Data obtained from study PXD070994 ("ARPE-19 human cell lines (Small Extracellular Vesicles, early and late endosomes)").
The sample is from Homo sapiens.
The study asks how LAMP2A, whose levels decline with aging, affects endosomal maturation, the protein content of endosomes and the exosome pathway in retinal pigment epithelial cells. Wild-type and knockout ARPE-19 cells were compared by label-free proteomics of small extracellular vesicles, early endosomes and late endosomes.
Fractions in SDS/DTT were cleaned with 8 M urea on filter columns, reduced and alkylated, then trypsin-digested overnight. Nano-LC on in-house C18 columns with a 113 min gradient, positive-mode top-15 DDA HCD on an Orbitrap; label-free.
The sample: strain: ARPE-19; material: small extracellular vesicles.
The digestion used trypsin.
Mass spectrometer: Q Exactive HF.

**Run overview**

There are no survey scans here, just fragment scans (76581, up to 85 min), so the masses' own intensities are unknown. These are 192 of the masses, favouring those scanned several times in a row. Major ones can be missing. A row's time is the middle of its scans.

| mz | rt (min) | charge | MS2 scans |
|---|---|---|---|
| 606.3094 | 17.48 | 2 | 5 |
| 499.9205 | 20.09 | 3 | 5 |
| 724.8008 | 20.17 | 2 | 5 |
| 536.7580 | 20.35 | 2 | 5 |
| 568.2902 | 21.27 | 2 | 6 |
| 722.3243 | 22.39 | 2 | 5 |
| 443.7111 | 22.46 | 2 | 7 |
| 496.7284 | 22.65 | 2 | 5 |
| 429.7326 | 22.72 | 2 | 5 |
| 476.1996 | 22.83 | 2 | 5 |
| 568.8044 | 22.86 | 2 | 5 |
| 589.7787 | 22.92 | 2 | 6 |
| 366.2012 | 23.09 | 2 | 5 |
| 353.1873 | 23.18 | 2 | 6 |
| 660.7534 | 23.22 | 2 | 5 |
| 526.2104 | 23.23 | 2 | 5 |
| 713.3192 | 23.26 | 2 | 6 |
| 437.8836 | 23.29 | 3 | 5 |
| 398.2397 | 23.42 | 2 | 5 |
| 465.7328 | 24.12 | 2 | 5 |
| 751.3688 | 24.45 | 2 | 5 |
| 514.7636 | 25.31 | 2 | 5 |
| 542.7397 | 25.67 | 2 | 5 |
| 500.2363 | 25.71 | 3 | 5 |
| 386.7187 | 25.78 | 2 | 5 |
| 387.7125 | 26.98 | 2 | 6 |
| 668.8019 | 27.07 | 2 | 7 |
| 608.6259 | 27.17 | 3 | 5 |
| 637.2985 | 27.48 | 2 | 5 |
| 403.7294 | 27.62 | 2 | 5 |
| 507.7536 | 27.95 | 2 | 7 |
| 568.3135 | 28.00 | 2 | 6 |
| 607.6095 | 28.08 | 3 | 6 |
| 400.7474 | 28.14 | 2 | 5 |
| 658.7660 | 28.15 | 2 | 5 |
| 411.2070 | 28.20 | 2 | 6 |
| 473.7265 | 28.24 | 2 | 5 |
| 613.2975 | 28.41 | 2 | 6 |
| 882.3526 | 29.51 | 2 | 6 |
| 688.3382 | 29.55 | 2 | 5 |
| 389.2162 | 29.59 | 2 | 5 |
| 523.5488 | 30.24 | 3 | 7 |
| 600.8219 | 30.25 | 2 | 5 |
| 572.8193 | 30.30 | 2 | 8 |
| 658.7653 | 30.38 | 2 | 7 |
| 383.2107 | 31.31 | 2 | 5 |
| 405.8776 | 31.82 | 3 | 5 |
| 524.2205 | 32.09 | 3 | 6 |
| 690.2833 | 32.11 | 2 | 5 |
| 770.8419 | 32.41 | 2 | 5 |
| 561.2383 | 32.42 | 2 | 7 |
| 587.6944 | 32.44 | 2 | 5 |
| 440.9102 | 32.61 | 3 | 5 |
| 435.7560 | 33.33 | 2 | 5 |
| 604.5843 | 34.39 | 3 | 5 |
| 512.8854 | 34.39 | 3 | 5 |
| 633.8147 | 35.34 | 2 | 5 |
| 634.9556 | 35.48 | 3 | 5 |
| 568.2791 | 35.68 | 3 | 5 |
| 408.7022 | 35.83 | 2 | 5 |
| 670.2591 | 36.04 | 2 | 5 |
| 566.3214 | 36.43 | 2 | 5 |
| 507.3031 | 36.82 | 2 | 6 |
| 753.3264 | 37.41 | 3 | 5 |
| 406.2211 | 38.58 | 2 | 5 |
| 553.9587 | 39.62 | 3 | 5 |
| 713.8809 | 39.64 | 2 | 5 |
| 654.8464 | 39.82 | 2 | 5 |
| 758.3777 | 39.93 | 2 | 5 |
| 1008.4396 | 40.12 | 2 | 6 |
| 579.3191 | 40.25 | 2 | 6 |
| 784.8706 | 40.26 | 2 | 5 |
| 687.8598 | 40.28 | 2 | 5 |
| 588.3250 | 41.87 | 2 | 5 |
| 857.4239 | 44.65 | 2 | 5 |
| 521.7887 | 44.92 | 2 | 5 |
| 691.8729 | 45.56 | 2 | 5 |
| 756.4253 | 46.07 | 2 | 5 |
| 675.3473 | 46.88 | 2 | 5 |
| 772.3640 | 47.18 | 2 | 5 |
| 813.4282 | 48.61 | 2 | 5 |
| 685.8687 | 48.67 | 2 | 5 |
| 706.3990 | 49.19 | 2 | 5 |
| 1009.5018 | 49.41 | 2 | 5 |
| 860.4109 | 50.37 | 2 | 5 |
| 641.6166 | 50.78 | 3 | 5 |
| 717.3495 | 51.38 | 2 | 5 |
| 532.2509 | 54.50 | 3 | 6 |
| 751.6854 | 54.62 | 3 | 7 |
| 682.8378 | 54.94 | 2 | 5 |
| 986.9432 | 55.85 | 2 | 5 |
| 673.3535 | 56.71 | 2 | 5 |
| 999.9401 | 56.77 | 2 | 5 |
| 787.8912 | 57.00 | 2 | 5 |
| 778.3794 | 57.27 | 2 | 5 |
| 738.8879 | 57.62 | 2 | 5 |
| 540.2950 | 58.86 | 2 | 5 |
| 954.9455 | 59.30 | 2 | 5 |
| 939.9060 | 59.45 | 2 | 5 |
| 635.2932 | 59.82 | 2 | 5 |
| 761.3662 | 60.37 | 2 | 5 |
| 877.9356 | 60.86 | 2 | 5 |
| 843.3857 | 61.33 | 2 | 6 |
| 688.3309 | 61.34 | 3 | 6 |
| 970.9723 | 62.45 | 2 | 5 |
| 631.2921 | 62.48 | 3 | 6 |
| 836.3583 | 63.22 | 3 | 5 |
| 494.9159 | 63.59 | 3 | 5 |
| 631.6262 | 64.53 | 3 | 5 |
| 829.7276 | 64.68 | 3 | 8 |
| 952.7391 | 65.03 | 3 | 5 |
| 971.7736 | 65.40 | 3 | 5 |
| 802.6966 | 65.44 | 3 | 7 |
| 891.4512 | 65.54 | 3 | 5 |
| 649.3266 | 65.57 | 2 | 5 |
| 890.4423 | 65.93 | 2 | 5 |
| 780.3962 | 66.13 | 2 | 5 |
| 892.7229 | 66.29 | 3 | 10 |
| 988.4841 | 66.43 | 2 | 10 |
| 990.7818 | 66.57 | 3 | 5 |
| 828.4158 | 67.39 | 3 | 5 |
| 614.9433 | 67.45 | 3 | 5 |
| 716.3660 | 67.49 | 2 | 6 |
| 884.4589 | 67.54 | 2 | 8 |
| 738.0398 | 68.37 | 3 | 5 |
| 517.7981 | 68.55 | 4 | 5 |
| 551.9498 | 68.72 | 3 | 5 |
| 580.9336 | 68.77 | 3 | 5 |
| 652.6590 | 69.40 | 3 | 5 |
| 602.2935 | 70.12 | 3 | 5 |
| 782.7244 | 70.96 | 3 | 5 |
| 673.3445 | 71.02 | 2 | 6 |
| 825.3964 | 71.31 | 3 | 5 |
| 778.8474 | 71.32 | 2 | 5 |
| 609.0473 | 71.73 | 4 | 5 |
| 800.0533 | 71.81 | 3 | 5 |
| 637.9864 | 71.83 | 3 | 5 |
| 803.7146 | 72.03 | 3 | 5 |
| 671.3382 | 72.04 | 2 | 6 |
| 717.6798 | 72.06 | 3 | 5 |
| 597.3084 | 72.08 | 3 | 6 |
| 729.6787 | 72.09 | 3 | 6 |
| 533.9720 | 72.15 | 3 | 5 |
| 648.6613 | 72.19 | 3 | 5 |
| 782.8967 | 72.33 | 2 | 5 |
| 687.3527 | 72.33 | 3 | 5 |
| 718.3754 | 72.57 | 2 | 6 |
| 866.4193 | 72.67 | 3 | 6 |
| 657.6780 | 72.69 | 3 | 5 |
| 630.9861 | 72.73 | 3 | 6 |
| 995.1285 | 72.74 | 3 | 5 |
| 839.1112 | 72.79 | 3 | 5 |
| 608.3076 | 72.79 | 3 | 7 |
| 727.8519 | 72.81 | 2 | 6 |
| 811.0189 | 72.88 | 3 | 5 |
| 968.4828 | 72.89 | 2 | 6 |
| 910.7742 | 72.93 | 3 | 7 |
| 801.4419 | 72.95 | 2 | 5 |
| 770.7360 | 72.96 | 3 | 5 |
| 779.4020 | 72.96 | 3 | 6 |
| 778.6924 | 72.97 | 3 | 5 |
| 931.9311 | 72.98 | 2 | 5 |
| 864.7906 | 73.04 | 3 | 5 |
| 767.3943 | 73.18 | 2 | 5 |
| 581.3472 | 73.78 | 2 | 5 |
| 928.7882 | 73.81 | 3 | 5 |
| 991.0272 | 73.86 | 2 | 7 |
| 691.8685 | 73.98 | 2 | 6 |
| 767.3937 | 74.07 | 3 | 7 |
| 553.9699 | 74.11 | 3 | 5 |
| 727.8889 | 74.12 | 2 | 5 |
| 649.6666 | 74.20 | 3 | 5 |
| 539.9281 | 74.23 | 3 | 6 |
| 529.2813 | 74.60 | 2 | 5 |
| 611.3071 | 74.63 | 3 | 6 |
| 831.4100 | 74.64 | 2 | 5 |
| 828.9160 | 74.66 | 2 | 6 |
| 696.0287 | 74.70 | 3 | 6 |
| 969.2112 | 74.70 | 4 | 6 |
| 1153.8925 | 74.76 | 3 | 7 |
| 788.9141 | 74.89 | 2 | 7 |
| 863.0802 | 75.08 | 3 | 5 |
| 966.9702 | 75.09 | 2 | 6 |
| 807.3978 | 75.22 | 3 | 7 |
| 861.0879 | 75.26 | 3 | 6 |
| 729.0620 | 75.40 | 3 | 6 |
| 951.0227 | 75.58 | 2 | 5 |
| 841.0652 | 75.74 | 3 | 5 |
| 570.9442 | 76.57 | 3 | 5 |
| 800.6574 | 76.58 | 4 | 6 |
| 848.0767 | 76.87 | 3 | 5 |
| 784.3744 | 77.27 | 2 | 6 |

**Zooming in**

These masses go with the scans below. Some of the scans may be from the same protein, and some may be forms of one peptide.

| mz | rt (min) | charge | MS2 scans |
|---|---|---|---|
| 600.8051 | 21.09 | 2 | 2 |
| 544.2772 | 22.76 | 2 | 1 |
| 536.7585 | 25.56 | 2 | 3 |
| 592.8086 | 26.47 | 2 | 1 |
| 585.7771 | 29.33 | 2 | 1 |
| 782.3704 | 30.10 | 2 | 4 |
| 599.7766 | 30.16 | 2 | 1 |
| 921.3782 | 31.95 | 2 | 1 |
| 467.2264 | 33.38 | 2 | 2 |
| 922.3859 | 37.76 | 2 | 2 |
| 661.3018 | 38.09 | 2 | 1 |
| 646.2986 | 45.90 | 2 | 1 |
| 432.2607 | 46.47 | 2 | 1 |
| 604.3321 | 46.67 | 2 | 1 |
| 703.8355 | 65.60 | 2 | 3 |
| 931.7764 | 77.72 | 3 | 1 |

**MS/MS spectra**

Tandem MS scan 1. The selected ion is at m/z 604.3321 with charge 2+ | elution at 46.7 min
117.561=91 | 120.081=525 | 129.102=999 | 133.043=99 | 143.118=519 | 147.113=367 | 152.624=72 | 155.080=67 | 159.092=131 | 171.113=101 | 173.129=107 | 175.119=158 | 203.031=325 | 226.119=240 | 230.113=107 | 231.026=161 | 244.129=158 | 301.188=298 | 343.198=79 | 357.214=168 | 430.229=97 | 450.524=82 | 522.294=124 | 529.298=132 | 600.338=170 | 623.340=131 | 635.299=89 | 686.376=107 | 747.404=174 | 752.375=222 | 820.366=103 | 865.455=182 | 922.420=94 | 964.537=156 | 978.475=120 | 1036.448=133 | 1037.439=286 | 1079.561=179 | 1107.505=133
Likeliest peptide: KDVLETFT[+27.9949]VK [85%]
Labelled peaks: 129.102: y1-H2O, 120.081: F immonium, 147.113: y1, 226.119: b2-H2O, 752.375: y6, 865.455: y7, 1079.561: y9, 357.214: y3-H2O, 244.129: b2, 964.537: y8, 623.340: y5, 522.294: y4, 686.376: b6, 343.198: b3

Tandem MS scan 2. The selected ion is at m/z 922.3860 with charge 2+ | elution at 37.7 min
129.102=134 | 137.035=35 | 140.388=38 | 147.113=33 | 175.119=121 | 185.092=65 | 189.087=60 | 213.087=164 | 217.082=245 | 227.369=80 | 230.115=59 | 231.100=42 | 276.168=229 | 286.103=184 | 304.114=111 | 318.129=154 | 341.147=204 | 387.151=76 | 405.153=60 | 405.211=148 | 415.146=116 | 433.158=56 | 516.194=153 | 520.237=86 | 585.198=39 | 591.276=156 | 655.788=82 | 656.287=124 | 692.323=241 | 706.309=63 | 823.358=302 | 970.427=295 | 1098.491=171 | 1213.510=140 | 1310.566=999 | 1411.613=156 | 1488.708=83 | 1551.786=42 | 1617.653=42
Likeliest peptide: ESSETPDQFMTADETR [99%]
Labelled peaks: 1310.566: y11, 823.358: y7, 970.427: y8, 217.082: b2, 692.323: y6, 276.168: y2, 341.147: internal-PDQ, 286.103: b3-H2O, 1098.491: y9, 213.087: internal-PD, 1411.613: y12, 591.276: y5, 318.129: internal-SET, 516.194: b5-H2O, 405.211: y3, 1213.510: y10, 656.287: y11++ 13C, 175.119: y1, 415.146: b4-H2O, 304.114: b3, 520.237: y4, 655.788: y11++, 185.092: internal-PD-CO, 706.309: y12++, 189.087: a2, 433.158: b4, 231.100: internal-ET

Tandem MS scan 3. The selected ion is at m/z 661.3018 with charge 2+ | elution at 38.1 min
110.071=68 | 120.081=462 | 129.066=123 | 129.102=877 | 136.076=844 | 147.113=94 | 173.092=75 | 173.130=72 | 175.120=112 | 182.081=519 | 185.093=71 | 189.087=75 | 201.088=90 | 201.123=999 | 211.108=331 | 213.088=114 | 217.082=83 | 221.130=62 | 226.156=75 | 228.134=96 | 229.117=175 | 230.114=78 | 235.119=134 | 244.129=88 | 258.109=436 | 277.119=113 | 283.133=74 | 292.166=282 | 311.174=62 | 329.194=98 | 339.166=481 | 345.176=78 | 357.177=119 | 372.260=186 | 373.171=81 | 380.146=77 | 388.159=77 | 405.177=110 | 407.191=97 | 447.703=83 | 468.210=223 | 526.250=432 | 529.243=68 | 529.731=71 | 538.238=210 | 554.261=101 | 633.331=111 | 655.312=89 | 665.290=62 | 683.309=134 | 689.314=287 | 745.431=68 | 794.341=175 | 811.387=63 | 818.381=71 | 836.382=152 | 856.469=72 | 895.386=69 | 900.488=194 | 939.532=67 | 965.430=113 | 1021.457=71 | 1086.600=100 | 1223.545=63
Likeliest peptide: EVQEFYKDTY [99%]
Labelled peaks: 201.123: a2, 136.076: Y immonium, 182.081: y1, 339.166: b3-H2O, 120.081: F immonium, 258.109: internal-QE, 526.250: y4, 211.108: b2-H2O, 689.314: y5, 292.166: internal-YK, 468.210: b4-H2O, 538.238: y8-H2O++, 229.117: b2, 836.382: y6, 357.177: b3, 965.430: y7, 277.119: internal-EF, 405.177: internal-QEF, 554.261: internal-FYKD, 407.191: internal-YKD, 228.134: internal-VQ, 244.129: internal-KD, 217.082: internal-DT, 345.176: internal-KDT, 230.114: internal-QE-CO, 380.146: y3-H2O, 189.087: internal-DT-CO, 1021.457: b8-H2O

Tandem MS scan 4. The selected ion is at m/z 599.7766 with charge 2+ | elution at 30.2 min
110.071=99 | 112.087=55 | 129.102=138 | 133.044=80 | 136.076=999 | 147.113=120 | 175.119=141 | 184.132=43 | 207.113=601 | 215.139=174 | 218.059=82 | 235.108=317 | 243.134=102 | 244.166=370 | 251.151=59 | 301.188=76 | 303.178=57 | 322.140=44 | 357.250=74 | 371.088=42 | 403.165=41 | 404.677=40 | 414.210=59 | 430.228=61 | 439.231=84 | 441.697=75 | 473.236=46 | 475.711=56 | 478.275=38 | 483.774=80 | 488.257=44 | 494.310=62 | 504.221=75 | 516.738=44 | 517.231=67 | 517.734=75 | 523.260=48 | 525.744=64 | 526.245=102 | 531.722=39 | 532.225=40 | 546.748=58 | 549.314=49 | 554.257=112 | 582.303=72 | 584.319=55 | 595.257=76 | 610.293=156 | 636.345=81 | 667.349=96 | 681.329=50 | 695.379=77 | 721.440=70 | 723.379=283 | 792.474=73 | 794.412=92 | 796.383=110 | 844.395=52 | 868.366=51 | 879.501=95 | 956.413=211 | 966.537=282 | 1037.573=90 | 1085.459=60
Likeliest peptide: LEC[+57.0215]EIS[+27.9949]TYR [85%] / LEC[+57.0215]EIST[+27.9949]YR [5%]
The doubt is over which residue is modified.
Labelled peaks under the best match: 136.076: Y immonium, 956.413: y7, 215.139: a2, 175.119: y1, 554.257: y4, 796.383: y6, 243.134: b2, 667.349: y5, 439.231: y3, 133.044: C(cam) immonium, 1085.459: y8, 112.087: R-NH3 immonium, 403.165: b3

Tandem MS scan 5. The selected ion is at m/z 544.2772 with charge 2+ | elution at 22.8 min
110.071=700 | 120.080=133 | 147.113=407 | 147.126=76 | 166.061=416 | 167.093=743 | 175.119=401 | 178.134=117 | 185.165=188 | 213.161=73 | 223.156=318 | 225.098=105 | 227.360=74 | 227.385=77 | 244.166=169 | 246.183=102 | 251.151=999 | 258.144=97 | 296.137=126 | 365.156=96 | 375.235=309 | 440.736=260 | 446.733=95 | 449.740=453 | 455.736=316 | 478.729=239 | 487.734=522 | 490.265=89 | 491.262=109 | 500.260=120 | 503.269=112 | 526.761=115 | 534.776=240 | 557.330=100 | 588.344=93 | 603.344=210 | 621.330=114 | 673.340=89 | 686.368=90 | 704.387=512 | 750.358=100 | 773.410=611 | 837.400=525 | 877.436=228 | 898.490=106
Likeliest peptide: LHSELDM[+15.9949]VK [99%]
Labelled peaks: 251.151: b2, 110.071: H immonium, 773.410: y7-CH4SO, 837.400: y7, 487.734: y8++, 147.113: y1, 223.156: a2, 455.736: y8-CH4SO++, 478.729: y8-H2O++, 621.330: y5, 246.183: y2, 557.330: y5-CH4SO

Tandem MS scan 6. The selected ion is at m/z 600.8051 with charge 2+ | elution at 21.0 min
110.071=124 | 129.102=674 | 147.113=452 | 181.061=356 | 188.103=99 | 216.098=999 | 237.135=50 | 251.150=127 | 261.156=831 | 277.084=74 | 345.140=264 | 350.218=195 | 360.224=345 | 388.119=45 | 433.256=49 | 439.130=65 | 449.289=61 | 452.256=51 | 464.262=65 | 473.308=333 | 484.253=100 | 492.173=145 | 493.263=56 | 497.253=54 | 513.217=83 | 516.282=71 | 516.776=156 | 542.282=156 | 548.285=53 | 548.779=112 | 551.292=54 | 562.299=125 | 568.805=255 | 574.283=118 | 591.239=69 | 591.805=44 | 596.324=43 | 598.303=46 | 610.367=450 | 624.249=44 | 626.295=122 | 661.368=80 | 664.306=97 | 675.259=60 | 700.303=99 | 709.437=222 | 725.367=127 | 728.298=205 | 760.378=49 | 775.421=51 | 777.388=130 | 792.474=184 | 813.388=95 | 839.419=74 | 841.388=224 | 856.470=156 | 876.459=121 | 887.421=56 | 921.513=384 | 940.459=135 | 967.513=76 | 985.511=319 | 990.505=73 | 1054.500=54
Likeliest peptide: SQEM[+15.9949]VHLVNK [99%]
Labelled peaks: 216.098: b2, 261.156: y2, 129.102: y1-H2O, 147.113: y1, 610.367: y5, 921.513: y8-CH4SO, 360.224: y3, 473.308: y4, 985.511: y8, 345.140: b3, 568.805: p-CH4SO++, 841.388: b7, 709.437: y6, 728.298: b6, 350.218: internal-VHL, 792.474: y7-CH4SO, 856.470: y7, 492.173: b4, 940.459: b8, 777.388: b7-CH4SO, 251.150: internal-HL, 110.071: H immonium, 876.459: b8-CH4SO, 548.779: y9-NH3++, 484.253: y8-H2O++, 700.303: a6, 188.103: a2, 664.306: b6-CH4SO, 813.388: a7, 967.513: y8-H2O, 277.084: internal-EM[+15.9949], 990.505: b9-CH4SO, 591.239: b5, 464.262: internal-HLVN, 449.289: internal-VHLV, 493.263: y8++, 497.253: internal-M[+15.9949]VHL, 1054.500: b9, 548.285: y9-H2O++, 237.135: internal-VH, 591.805: p-H2O++

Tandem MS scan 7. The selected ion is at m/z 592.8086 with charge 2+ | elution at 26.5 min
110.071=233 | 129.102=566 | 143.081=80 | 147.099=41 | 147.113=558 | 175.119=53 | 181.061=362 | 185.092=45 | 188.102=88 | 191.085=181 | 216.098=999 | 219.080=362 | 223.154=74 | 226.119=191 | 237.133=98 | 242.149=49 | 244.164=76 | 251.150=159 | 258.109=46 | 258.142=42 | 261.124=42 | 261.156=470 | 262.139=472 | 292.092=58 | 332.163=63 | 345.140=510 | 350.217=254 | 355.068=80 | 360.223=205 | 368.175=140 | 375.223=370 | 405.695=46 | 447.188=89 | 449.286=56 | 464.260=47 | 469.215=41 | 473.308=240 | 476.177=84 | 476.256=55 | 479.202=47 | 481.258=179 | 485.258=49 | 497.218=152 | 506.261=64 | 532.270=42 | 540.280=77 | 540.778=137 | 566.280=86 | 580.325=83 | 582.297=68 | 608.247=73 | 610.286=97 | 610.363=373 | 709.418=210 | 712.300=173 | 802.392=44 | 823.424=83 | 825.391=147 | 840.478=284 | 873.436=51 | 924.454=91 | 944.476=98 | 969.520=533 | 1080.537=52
Against scan 6, this peptide measures about 15.99 Da lighter. The peaks in common include that scan's b2, b3, y1, y2, y3, y4 and y5. Moved by the same mass: scan 6's b4 to 476.177, b6 to 712.300, b7 to 825.391, b8 to 924.454, y7 to 840.478.
Likeliest peptide: SQEMVHLVNK [99%]
Labelled peaks: 216.098: b2, 129.102: y1-H2O, 147.113: y1, 969.520: y8, 345.140: b3, 261.156: y2, 610.363: y5, 840.478: y7, 350.217: internal-VHL, 473.308: y4, 110.071: H immonium, 360.223: y3, 481.258: internal-MVHL, 712.300: b6, 251.150: internal-HL, 497.218: internal-EMVH, 825.391: b7, 368.175: internal-MVH, 540.778: y9-NH3++, 237.133: internal-VH, 924.454: b8, 188.102: a2, 476.177: b4, 540.280: y9-H2O++, 223.154: internal-HL-CO, 449.286: internal-VHLV, 476.256: y8-H2O++, 1080.537: y9-NH3, 485.258: y8++, 464.260: internal-HLVN, 258.109: internal-QE

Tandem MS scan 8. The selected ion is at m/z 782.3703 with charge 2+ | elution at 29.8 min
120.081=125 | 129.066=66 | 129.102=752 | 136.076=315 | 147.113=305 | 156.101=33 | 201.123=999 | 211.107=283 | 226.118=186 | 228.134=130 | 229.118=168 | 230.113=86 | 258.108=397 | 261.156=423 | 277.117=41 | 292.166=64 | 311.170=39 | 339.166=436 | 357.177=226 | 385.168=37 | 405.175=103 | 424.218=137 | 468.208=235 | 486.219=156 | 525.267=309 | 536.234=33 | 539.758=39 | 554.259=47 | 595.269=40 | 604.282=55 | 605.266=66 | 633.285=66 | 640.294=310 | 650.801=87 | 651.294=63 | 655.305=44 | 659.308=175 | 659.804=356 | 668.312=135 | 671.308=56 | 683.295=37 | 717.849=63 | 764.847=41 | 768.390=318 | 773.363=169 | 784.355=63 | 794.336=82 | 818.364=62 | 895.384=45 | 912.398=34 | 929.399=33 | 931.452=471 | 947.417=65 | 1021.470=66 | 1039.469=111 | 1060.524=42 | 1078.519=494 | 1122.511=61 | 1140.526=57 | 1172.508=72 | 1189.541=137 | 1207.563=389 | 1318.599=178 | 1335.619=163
Against scan 3, the neutral mass is about 242.14 Da heavier. Shared peaks include that scan's b2 and b3. Shifted by that mass: scan 3's y1 to 424.218 (y3 here), y4 to 768.390 (y6 here), y5 to 931.452 (y7 here), y6 to 1078.519 (y8 here), y7 to 1207.563 (y9 here).
Likeliest peptide: EVQEFYKDTYNK [99%]
Labelled peaks: 201.123: a2, 129.102: y1-H2O, 1078.519: y8, 931.452: y7, 339.166: b3-H2O, 261.156: y2, 258.108: internal-QE, 1207.563: y9, 659.804: y10-NH3++, 768.390: y6, 136.076: Y immonium, 640.294: y5, 525.267: y4, 147.113: y1, 211.107: b2-H2O, 468.208: b4-H2O, 357.177: b3, 1318.599: y10-NH3, 659.308: y10-H2O++, 773.363: p-H2O++, 229.118: b2, 1335.619: y10, 486.219: b4, 1189.541: y9-H2O, 424.218: y3, 668.312: y10++, 228.134: internal-VQ, 120.081: F immonium, 1039.469: b8, 405.175: internal-QEF, 230.113: internal-QE-CO, 633.285: b5, 1021.470: b8-H2O, 292.166: internal-YK, 717.849: y11++, 1122.511: b9-H2O, 1140.526: b9, 604.282: y9++, 554.259: internal-FYKD, 277.117: internal-EF, 539.758: y8++

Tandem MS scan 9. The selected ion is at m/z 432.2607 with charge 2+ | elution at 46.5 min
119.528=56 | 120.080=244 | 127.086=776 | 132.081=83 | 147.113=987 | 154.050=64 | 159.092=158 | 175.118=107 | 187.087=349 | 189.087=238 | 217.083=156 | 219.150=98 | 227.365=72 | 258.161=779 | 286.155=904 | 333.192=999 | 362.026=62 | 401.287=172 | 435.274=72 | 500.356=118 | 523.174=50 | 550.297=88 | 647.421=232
Likeliest peptide: unidentified

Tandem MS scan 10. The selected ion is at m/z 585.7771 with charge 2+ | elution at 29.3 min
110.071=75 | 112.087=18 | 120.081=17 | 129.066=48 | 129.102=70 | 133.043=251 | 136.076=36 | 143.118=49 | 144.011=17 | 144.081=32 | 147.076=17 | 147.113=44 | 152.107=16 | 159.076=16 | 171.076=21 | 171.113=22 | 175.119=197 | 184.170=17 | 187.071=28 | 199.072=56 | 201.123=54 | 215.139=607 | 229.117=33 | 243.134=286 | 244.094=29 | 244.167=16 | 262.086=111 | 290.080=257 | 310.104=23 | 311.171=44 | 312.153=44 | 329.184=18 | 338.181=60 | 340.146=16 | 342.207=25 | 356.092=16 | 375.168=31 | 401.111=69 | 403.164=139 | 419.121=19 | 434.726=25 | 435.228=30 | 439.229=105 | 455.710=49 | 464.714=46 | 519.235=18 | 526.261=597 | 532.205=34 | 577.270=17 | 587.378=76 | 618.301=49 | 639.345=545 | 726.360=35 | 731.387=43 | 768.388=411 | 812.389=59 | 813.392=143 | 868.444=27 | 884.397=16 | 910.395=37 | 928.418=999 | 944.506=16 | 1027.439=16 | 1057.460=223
Against scan 4, this peptide measures about 28.00 Da lighter. The peaks in common include that scan's b2, b3, y1 and y3. Moved by the same mass: that scan's y4 to 526.261, y5 to 639.345, y6 to 768.388, y7 to 928.418, y8 to 1057.460.
Likeliest peptide: LEC[+57.0215]EISTYR [99%]
Labelled peaks: 928.418: y7, 215.139: a2, 526.261: y4, 639.345: y5, 768.388: y6, 243.134: b2, 290.080: internal-EC[+57.0215], 133.043: C(cam) immonium, 1057.460: y8, 175.119: y1, 403.164: b3, 262.086: internal-EC[+57.0215]-CO, 439.229: y3, 401.111: internal-EC[+57.0215]E-H2O, 338.181: y2, 201.123: internal-IS, 455.710: y7-H2O++, 464.714: y7++, 311.171: y5-H2O++, 136.076: Y immonium, 532.205: b4, 375.168: a3, 419.121: internal-EC[+57.0215]E, 112.087: R-NH3 immonium

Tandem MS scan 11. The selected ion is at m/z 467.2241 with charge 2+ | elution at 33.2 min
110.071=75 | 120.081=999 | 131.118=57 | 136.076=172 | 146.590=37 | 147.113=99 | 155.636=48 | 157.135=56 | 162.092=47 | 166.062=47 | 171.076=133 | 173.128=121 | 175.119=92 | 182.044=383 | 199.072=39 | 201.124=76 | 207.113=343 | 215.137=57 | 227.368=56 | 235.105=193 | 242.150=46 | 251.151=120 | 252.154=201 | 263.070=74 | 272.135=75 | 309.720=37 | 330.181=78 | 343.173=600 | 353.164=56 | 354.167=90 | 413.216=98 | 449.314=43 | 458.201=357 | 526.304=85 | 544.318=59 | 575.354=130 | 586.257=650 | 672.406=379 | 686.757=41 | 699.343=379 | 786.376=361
Likeliest peptide: FSIQDAD[-18.0106]R [90%]
Labelled peaks: 120.081: F immonium, 586.257: y5, 343.173: y3, 699.343: y6, 786.376: y7, 458.201: y4, 207.113: a2, 235.105: b2, 173.128: internal-SI-CO, 175.119: y1, 330.181: b3-H2O, 201.124: internal-SI, 272.135: y2, 242.150: internal-IQ

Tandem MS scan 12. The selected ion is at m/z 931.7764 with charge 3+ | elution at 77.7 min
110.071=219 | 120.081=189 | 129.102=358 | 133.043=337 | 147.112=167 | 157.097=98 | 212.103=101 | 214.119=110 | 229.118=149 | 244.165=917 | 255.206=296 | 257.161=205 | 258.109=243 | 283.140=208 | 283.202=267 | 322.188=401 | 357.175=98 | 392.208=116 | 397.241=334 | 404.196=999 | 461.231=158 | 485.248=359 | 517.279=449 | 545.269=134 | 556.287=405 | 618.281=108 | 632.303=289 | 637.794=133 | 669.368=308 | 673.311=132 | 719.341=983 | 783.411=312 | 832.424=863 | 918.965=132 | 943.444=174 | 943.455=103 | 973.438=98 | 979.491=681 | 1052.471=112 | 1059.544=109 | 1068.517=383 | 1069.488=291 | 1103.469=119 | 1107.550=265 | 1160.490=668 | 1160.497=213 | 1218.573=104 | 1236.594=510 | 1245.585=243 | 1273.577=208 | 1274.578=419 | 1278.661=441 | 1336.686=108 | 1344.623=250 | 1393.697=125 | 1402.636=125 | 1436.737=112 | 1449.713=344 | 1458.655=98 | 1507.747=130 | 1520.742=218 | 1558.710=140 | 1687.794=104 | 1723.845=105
Likeliest peptide: AIHYALNC[+57.0215]C[+57.0215]GLAGGVEQFISDIC[+57.0215]PK [99%]
Labelled peaks: 404.196: y3, 719.341: y6, 244.165: y2, 832.424: y7, 979.491: y8, 1236.594: y10, 517.279: y4, 556.287: b5, 322.188: b3, 485.248: b4, 129.102: y1-H2O, 1449.713: y13, 133.043: C(cam) immonium, 783.411: b7, 669.368: b6, 632.303: y5, 1107.550: y9, 1344.623: b12, 1245.585: a11, 258.109: internal-EQ, 110.071: H immonium, 1520.742: y14, 1160.497: b10, 1273.577: b11, 120.081: F immonium, 943.444: b8, 147.112: y1, 229.118: internal-VE, 545.269: y9-H2O++, 1103.469: b9, 392.208: b7++, 214.119: internal-GGV, 1218.573: y10-H2O, 1458.655: b14, 157.097: internal-GV, 357.175: internal-VEQ

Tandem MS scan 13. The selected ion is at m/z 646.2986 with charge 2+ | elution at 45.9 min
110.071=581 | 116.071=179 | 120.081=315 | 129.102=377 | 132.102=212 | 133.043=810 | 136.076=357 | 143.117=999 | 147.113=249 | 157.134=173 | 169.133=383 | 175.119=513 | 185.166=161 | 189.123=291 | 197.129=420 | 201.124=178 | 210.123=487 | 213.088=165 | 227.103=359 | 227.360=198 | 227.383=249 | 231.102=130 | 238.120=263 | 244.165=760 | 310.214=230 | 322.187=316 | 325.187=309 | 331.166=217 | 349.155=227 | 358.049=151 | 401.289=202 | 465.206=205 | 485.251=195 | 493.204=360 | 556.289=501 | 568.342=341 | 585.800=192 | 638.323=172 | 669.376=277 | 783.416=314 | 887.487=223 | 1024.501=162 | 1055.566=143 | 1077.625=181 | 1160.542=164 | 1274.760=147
Relative to scan 12, this peptide measures about 1501.72 Da lighter. Recurring here: that scan's b3, b4, b5, b6 and b7.
Likeliest peptide: AIHYALNC[+57.0215]C[+57.0215]GL [99%]
Labelled peaks: 133.043: C(cam) immonium, 110.071: H immonium, 556.289: b5, 136.076: Y immonium, 322.187: b3, 783.416: b7, 189.123: y2, 669.376: b6, 349.155: y3, 132.102: y1, 485.251: b4, 157.134: a2

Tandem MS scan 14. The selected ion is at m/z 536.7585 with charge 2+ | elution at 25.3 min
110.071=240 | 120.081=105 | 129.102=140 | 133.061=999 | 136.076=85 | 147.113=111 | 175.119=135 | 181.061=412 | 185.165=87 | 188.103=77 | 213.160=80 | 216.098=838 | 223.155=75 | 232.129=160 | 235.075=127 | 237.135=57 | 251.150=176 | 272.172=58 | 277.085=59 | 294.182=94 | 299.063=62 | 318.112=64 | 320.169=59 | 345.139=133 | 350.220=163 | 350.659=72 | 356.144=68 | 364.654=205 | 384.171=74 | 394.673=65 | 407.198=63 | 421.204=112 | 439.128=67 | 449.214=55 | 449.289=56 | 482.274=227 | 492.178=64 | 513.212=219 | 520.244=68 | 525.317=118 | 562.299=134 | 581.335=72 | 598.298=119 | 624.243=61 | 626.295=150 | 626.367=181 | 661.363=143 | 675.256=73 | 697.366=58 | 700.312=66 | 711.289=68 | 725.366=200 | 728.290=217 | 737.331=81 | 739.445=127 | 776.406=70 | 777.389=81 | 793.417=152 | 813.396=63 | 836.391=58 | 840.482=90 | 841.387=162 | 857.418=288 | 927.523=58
Relative to scan 6, the neutral mass is about 128.09 Da lighter. Recurring here: that scan's b2, b3, b4, b6 and b7. Shifted by that mass: that scan's y2 to 133.061 (y1 here), y3 to 232.129 (y2 here), y5 to 482.274 (y4 here), y6 to 581.335 (y5 here), y8 to 857.418 (y7 here).
Likeliest peptide: SQEM[+15.9949]VHLVN [99%]
Labelled peaks: 133.061: y1, 216.098: b2, 857.418: y7, 110.071: H immonium, 482.274: y4, 513.212: internal-EM[+15.9949]VH, 728.290: b6, 364.654: b6++, 251.150: internal-HL, 350.220: internal-VHL, 841.387: b7, 232.129: y2, 793.417: y7-CH4SO, 345.139: b3, 421.204: b7++, 185.165: internal-LV-CO, 777.389: b7-CH4SO, 213.160: internal-LV, 188.103: a2, 223.155: internal-HL-CO, 384.171: internal-M[+15.9949]VH, 581.335: y5, 711.289: b6-NH3, 356.144: b6-NH3++, 700.312: a6, 492.178: b4, 813.396: a7, 277.085: internal-EM[+15.9949], 237.135: internal-VH, 449.289: internal-VHLV

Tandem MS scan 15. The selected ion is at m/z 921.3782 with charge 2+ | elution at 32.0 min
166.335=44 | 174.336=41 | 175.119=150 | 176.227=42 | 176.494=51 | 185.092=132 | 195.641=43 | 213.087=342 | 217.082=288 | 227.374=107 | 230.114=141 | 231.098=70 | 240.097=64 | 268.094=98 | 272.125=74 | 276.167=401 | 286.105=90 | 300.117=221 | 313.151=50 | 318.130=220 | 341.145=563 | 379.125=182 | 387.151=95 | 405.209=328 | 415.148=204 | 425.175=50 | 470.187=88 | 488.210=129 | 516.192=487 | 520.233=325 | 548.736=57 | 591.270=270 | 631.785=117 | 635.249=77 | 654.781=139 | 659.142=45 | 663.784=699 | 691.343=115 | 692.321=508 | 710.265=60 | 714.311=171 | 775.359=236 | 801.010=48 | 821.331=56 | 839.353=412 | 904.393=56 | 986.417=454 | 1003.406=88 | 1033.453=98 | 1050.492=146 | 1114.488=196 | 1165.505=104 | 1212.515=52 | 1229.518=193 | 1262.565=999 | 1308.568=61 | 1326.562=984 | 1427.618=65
Compared with scan 2, this peptide measures about 2.02 Da lighter. Shared peaks include that scan's b2, y1, y2, y3, y4, y5 and y6.
Likeliest peptide: ESS[-18.0106]ETPDQFM[+15.9949]TADETR [65%] / ESSE[-18.0106]TPDQFM[+15.9949]TADETR [10%] / E[-18.0106]SSETPDQFM[+15.9949]TADETR [5%] / ES[-18.0106]SETPDQFM[+15.9949]TADETR [5%]
The doubt is over which residue is modified.
Labelled peaks under the best match: 1262.565: y11-CH4SO, 1326.562: y11, 663.784: y11++, 341.145: internal-PDQ, 692.321: y6, 516.192: b5, 986.417: y8, 839.353: y7, 276.167: y2, 213.087: internal-PD, 405.209: y3, 520.233: y4, 217.082: b2, 591.270: y5, 775.359: y7-CH4SO, 300.117: internal-S[-18.0106]ET, 415.148: b4, 1114.488: y9, 1229.518: y10, 714.311: y12++, 175.119: y1, 1050.492: y9-CH4SO, 654.781: y11-H2O++, 185.092: internal-PD-CO, 488.210: internal-PDQF, 631.785: y11-CH4SO++, 1165.505: y10-CH4SO, 268.094: b3-H2O, 387.151: a4, 286.105: b3, 1003.406: b9, 635.249: internal-PDQFM[+15.9949], 231.098: internal-ET, 1427.618: y12, 1308.568: y11-H2O, 710.265: b7-H2O, 548.736: y9-H2O++, 821.331: y7-H2O

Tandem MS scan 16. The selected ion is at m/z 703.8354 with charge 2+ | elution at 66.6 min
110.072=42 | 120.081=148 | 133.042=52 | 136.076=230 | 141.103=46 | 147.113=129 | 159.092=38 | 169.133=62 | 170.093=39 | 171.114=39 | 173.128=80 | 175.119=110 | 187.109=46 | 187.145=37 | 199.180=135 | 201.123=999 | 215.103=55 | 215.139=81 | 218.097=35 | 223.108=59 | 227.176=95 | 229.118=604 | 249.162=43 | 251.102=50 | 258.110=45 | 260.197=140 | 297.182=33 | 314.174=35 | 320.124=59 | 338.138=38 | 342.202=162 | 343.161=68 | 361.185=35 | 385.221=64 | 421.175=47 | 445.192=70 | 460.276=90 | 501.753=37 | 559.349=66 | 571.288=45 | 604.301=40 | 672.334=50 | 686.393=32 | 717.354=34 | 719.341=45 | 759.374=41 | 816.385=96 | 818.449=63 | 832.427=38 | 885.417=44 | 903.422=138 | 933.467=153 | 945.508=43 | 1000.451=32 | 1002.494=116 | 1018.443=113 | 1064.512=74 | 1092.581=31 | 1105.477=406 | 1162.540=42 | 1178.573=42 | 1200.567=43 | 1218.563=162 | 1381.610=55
Likeliest peptide: DLNMDC[+57.0215]VVAEIK [99%]
Labelled peaks: 201.123: a2, 229.118: b2, 933.467: y8, 260.197: y2, 147.113: y1, 1018.443: b9, 460.276: y4, 1064.512: y9, 343.161: b3, 559.349: y5, 818.449: y7, 133.042: C(cam) immonium, 171.114: internal-VA
Apparently also in the isolation window: DLLLTSSYLSDSGSTGEHTK, 3+, precursor 704.34. Ions: 342.202: b3, 385.221: y3, 571.288: y5, 672.334: y6, 816.385: y8, 903.422: y9, 1105.477: y11, 1218.563: y12

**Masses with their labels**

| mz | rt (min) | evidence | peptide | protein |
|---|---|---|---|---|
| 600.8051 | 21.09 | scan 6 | SQEM[+15.9949]VHLVNK | CD44 |
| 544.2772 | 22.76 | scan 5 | LHSELDM[+15.9949]VK | TOM1L1 |
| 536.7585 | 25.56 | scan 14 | SQEM[+15.9949]VHLVN | CD44 |
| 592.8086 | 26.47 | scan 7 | SQEMVHLVNK | CD44 |
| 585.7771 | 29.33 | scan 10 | LEC[+57.0215]EISTYR | - |
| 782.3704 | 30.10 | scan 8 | EVQEFYKDTYNK | CD9 |
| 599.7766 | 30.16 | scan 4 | LEC[+57.0215]EIS[+27.9949]TYR (site uncertain) | - |
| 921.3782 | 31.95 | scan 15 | ESS[-18.0106]ETPDQFM[+15.9949]TADETR (site uncertain) | CD44 |
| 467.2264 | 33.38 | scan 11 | FSIQDAD[-18.0106]R | PLSCR3 |
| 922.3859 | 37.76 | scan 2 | ESSETPDQFMTADETR | CD44 |
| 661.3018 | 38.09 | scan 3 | EVQEFYKDTY | CD9 |
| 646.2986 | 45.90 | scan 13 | AIHYALNC[+57.0215]C[+57.0215]GL | CD9 |
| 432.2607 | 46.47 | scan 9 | unlabelled | - |
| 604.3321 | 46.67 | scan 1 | KDVLETFT[+27.9949]VK | CD9 |
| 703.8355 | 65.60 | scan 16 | DLNMDC[+57.0215]VVAEIK | - |
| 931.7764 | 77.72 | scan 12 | AIHYALNC[+57.0215]C[+57.0215]GLAGGVEQFISDIC[+57.0215]PK | CD9 |

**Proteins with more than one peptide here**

- Scans 1, 3, 8, 12 and 13: 5 peptides of CD9 antigen (CD9, P21926). These scans cover residues 120-131 and 145-179 of its 228 residues.
- Scans 2, 6, 7, 14 and 15: 3 peptides of CD44 antigen (CD44, P16070). These scans cover residues 706-731 of its 742 residues.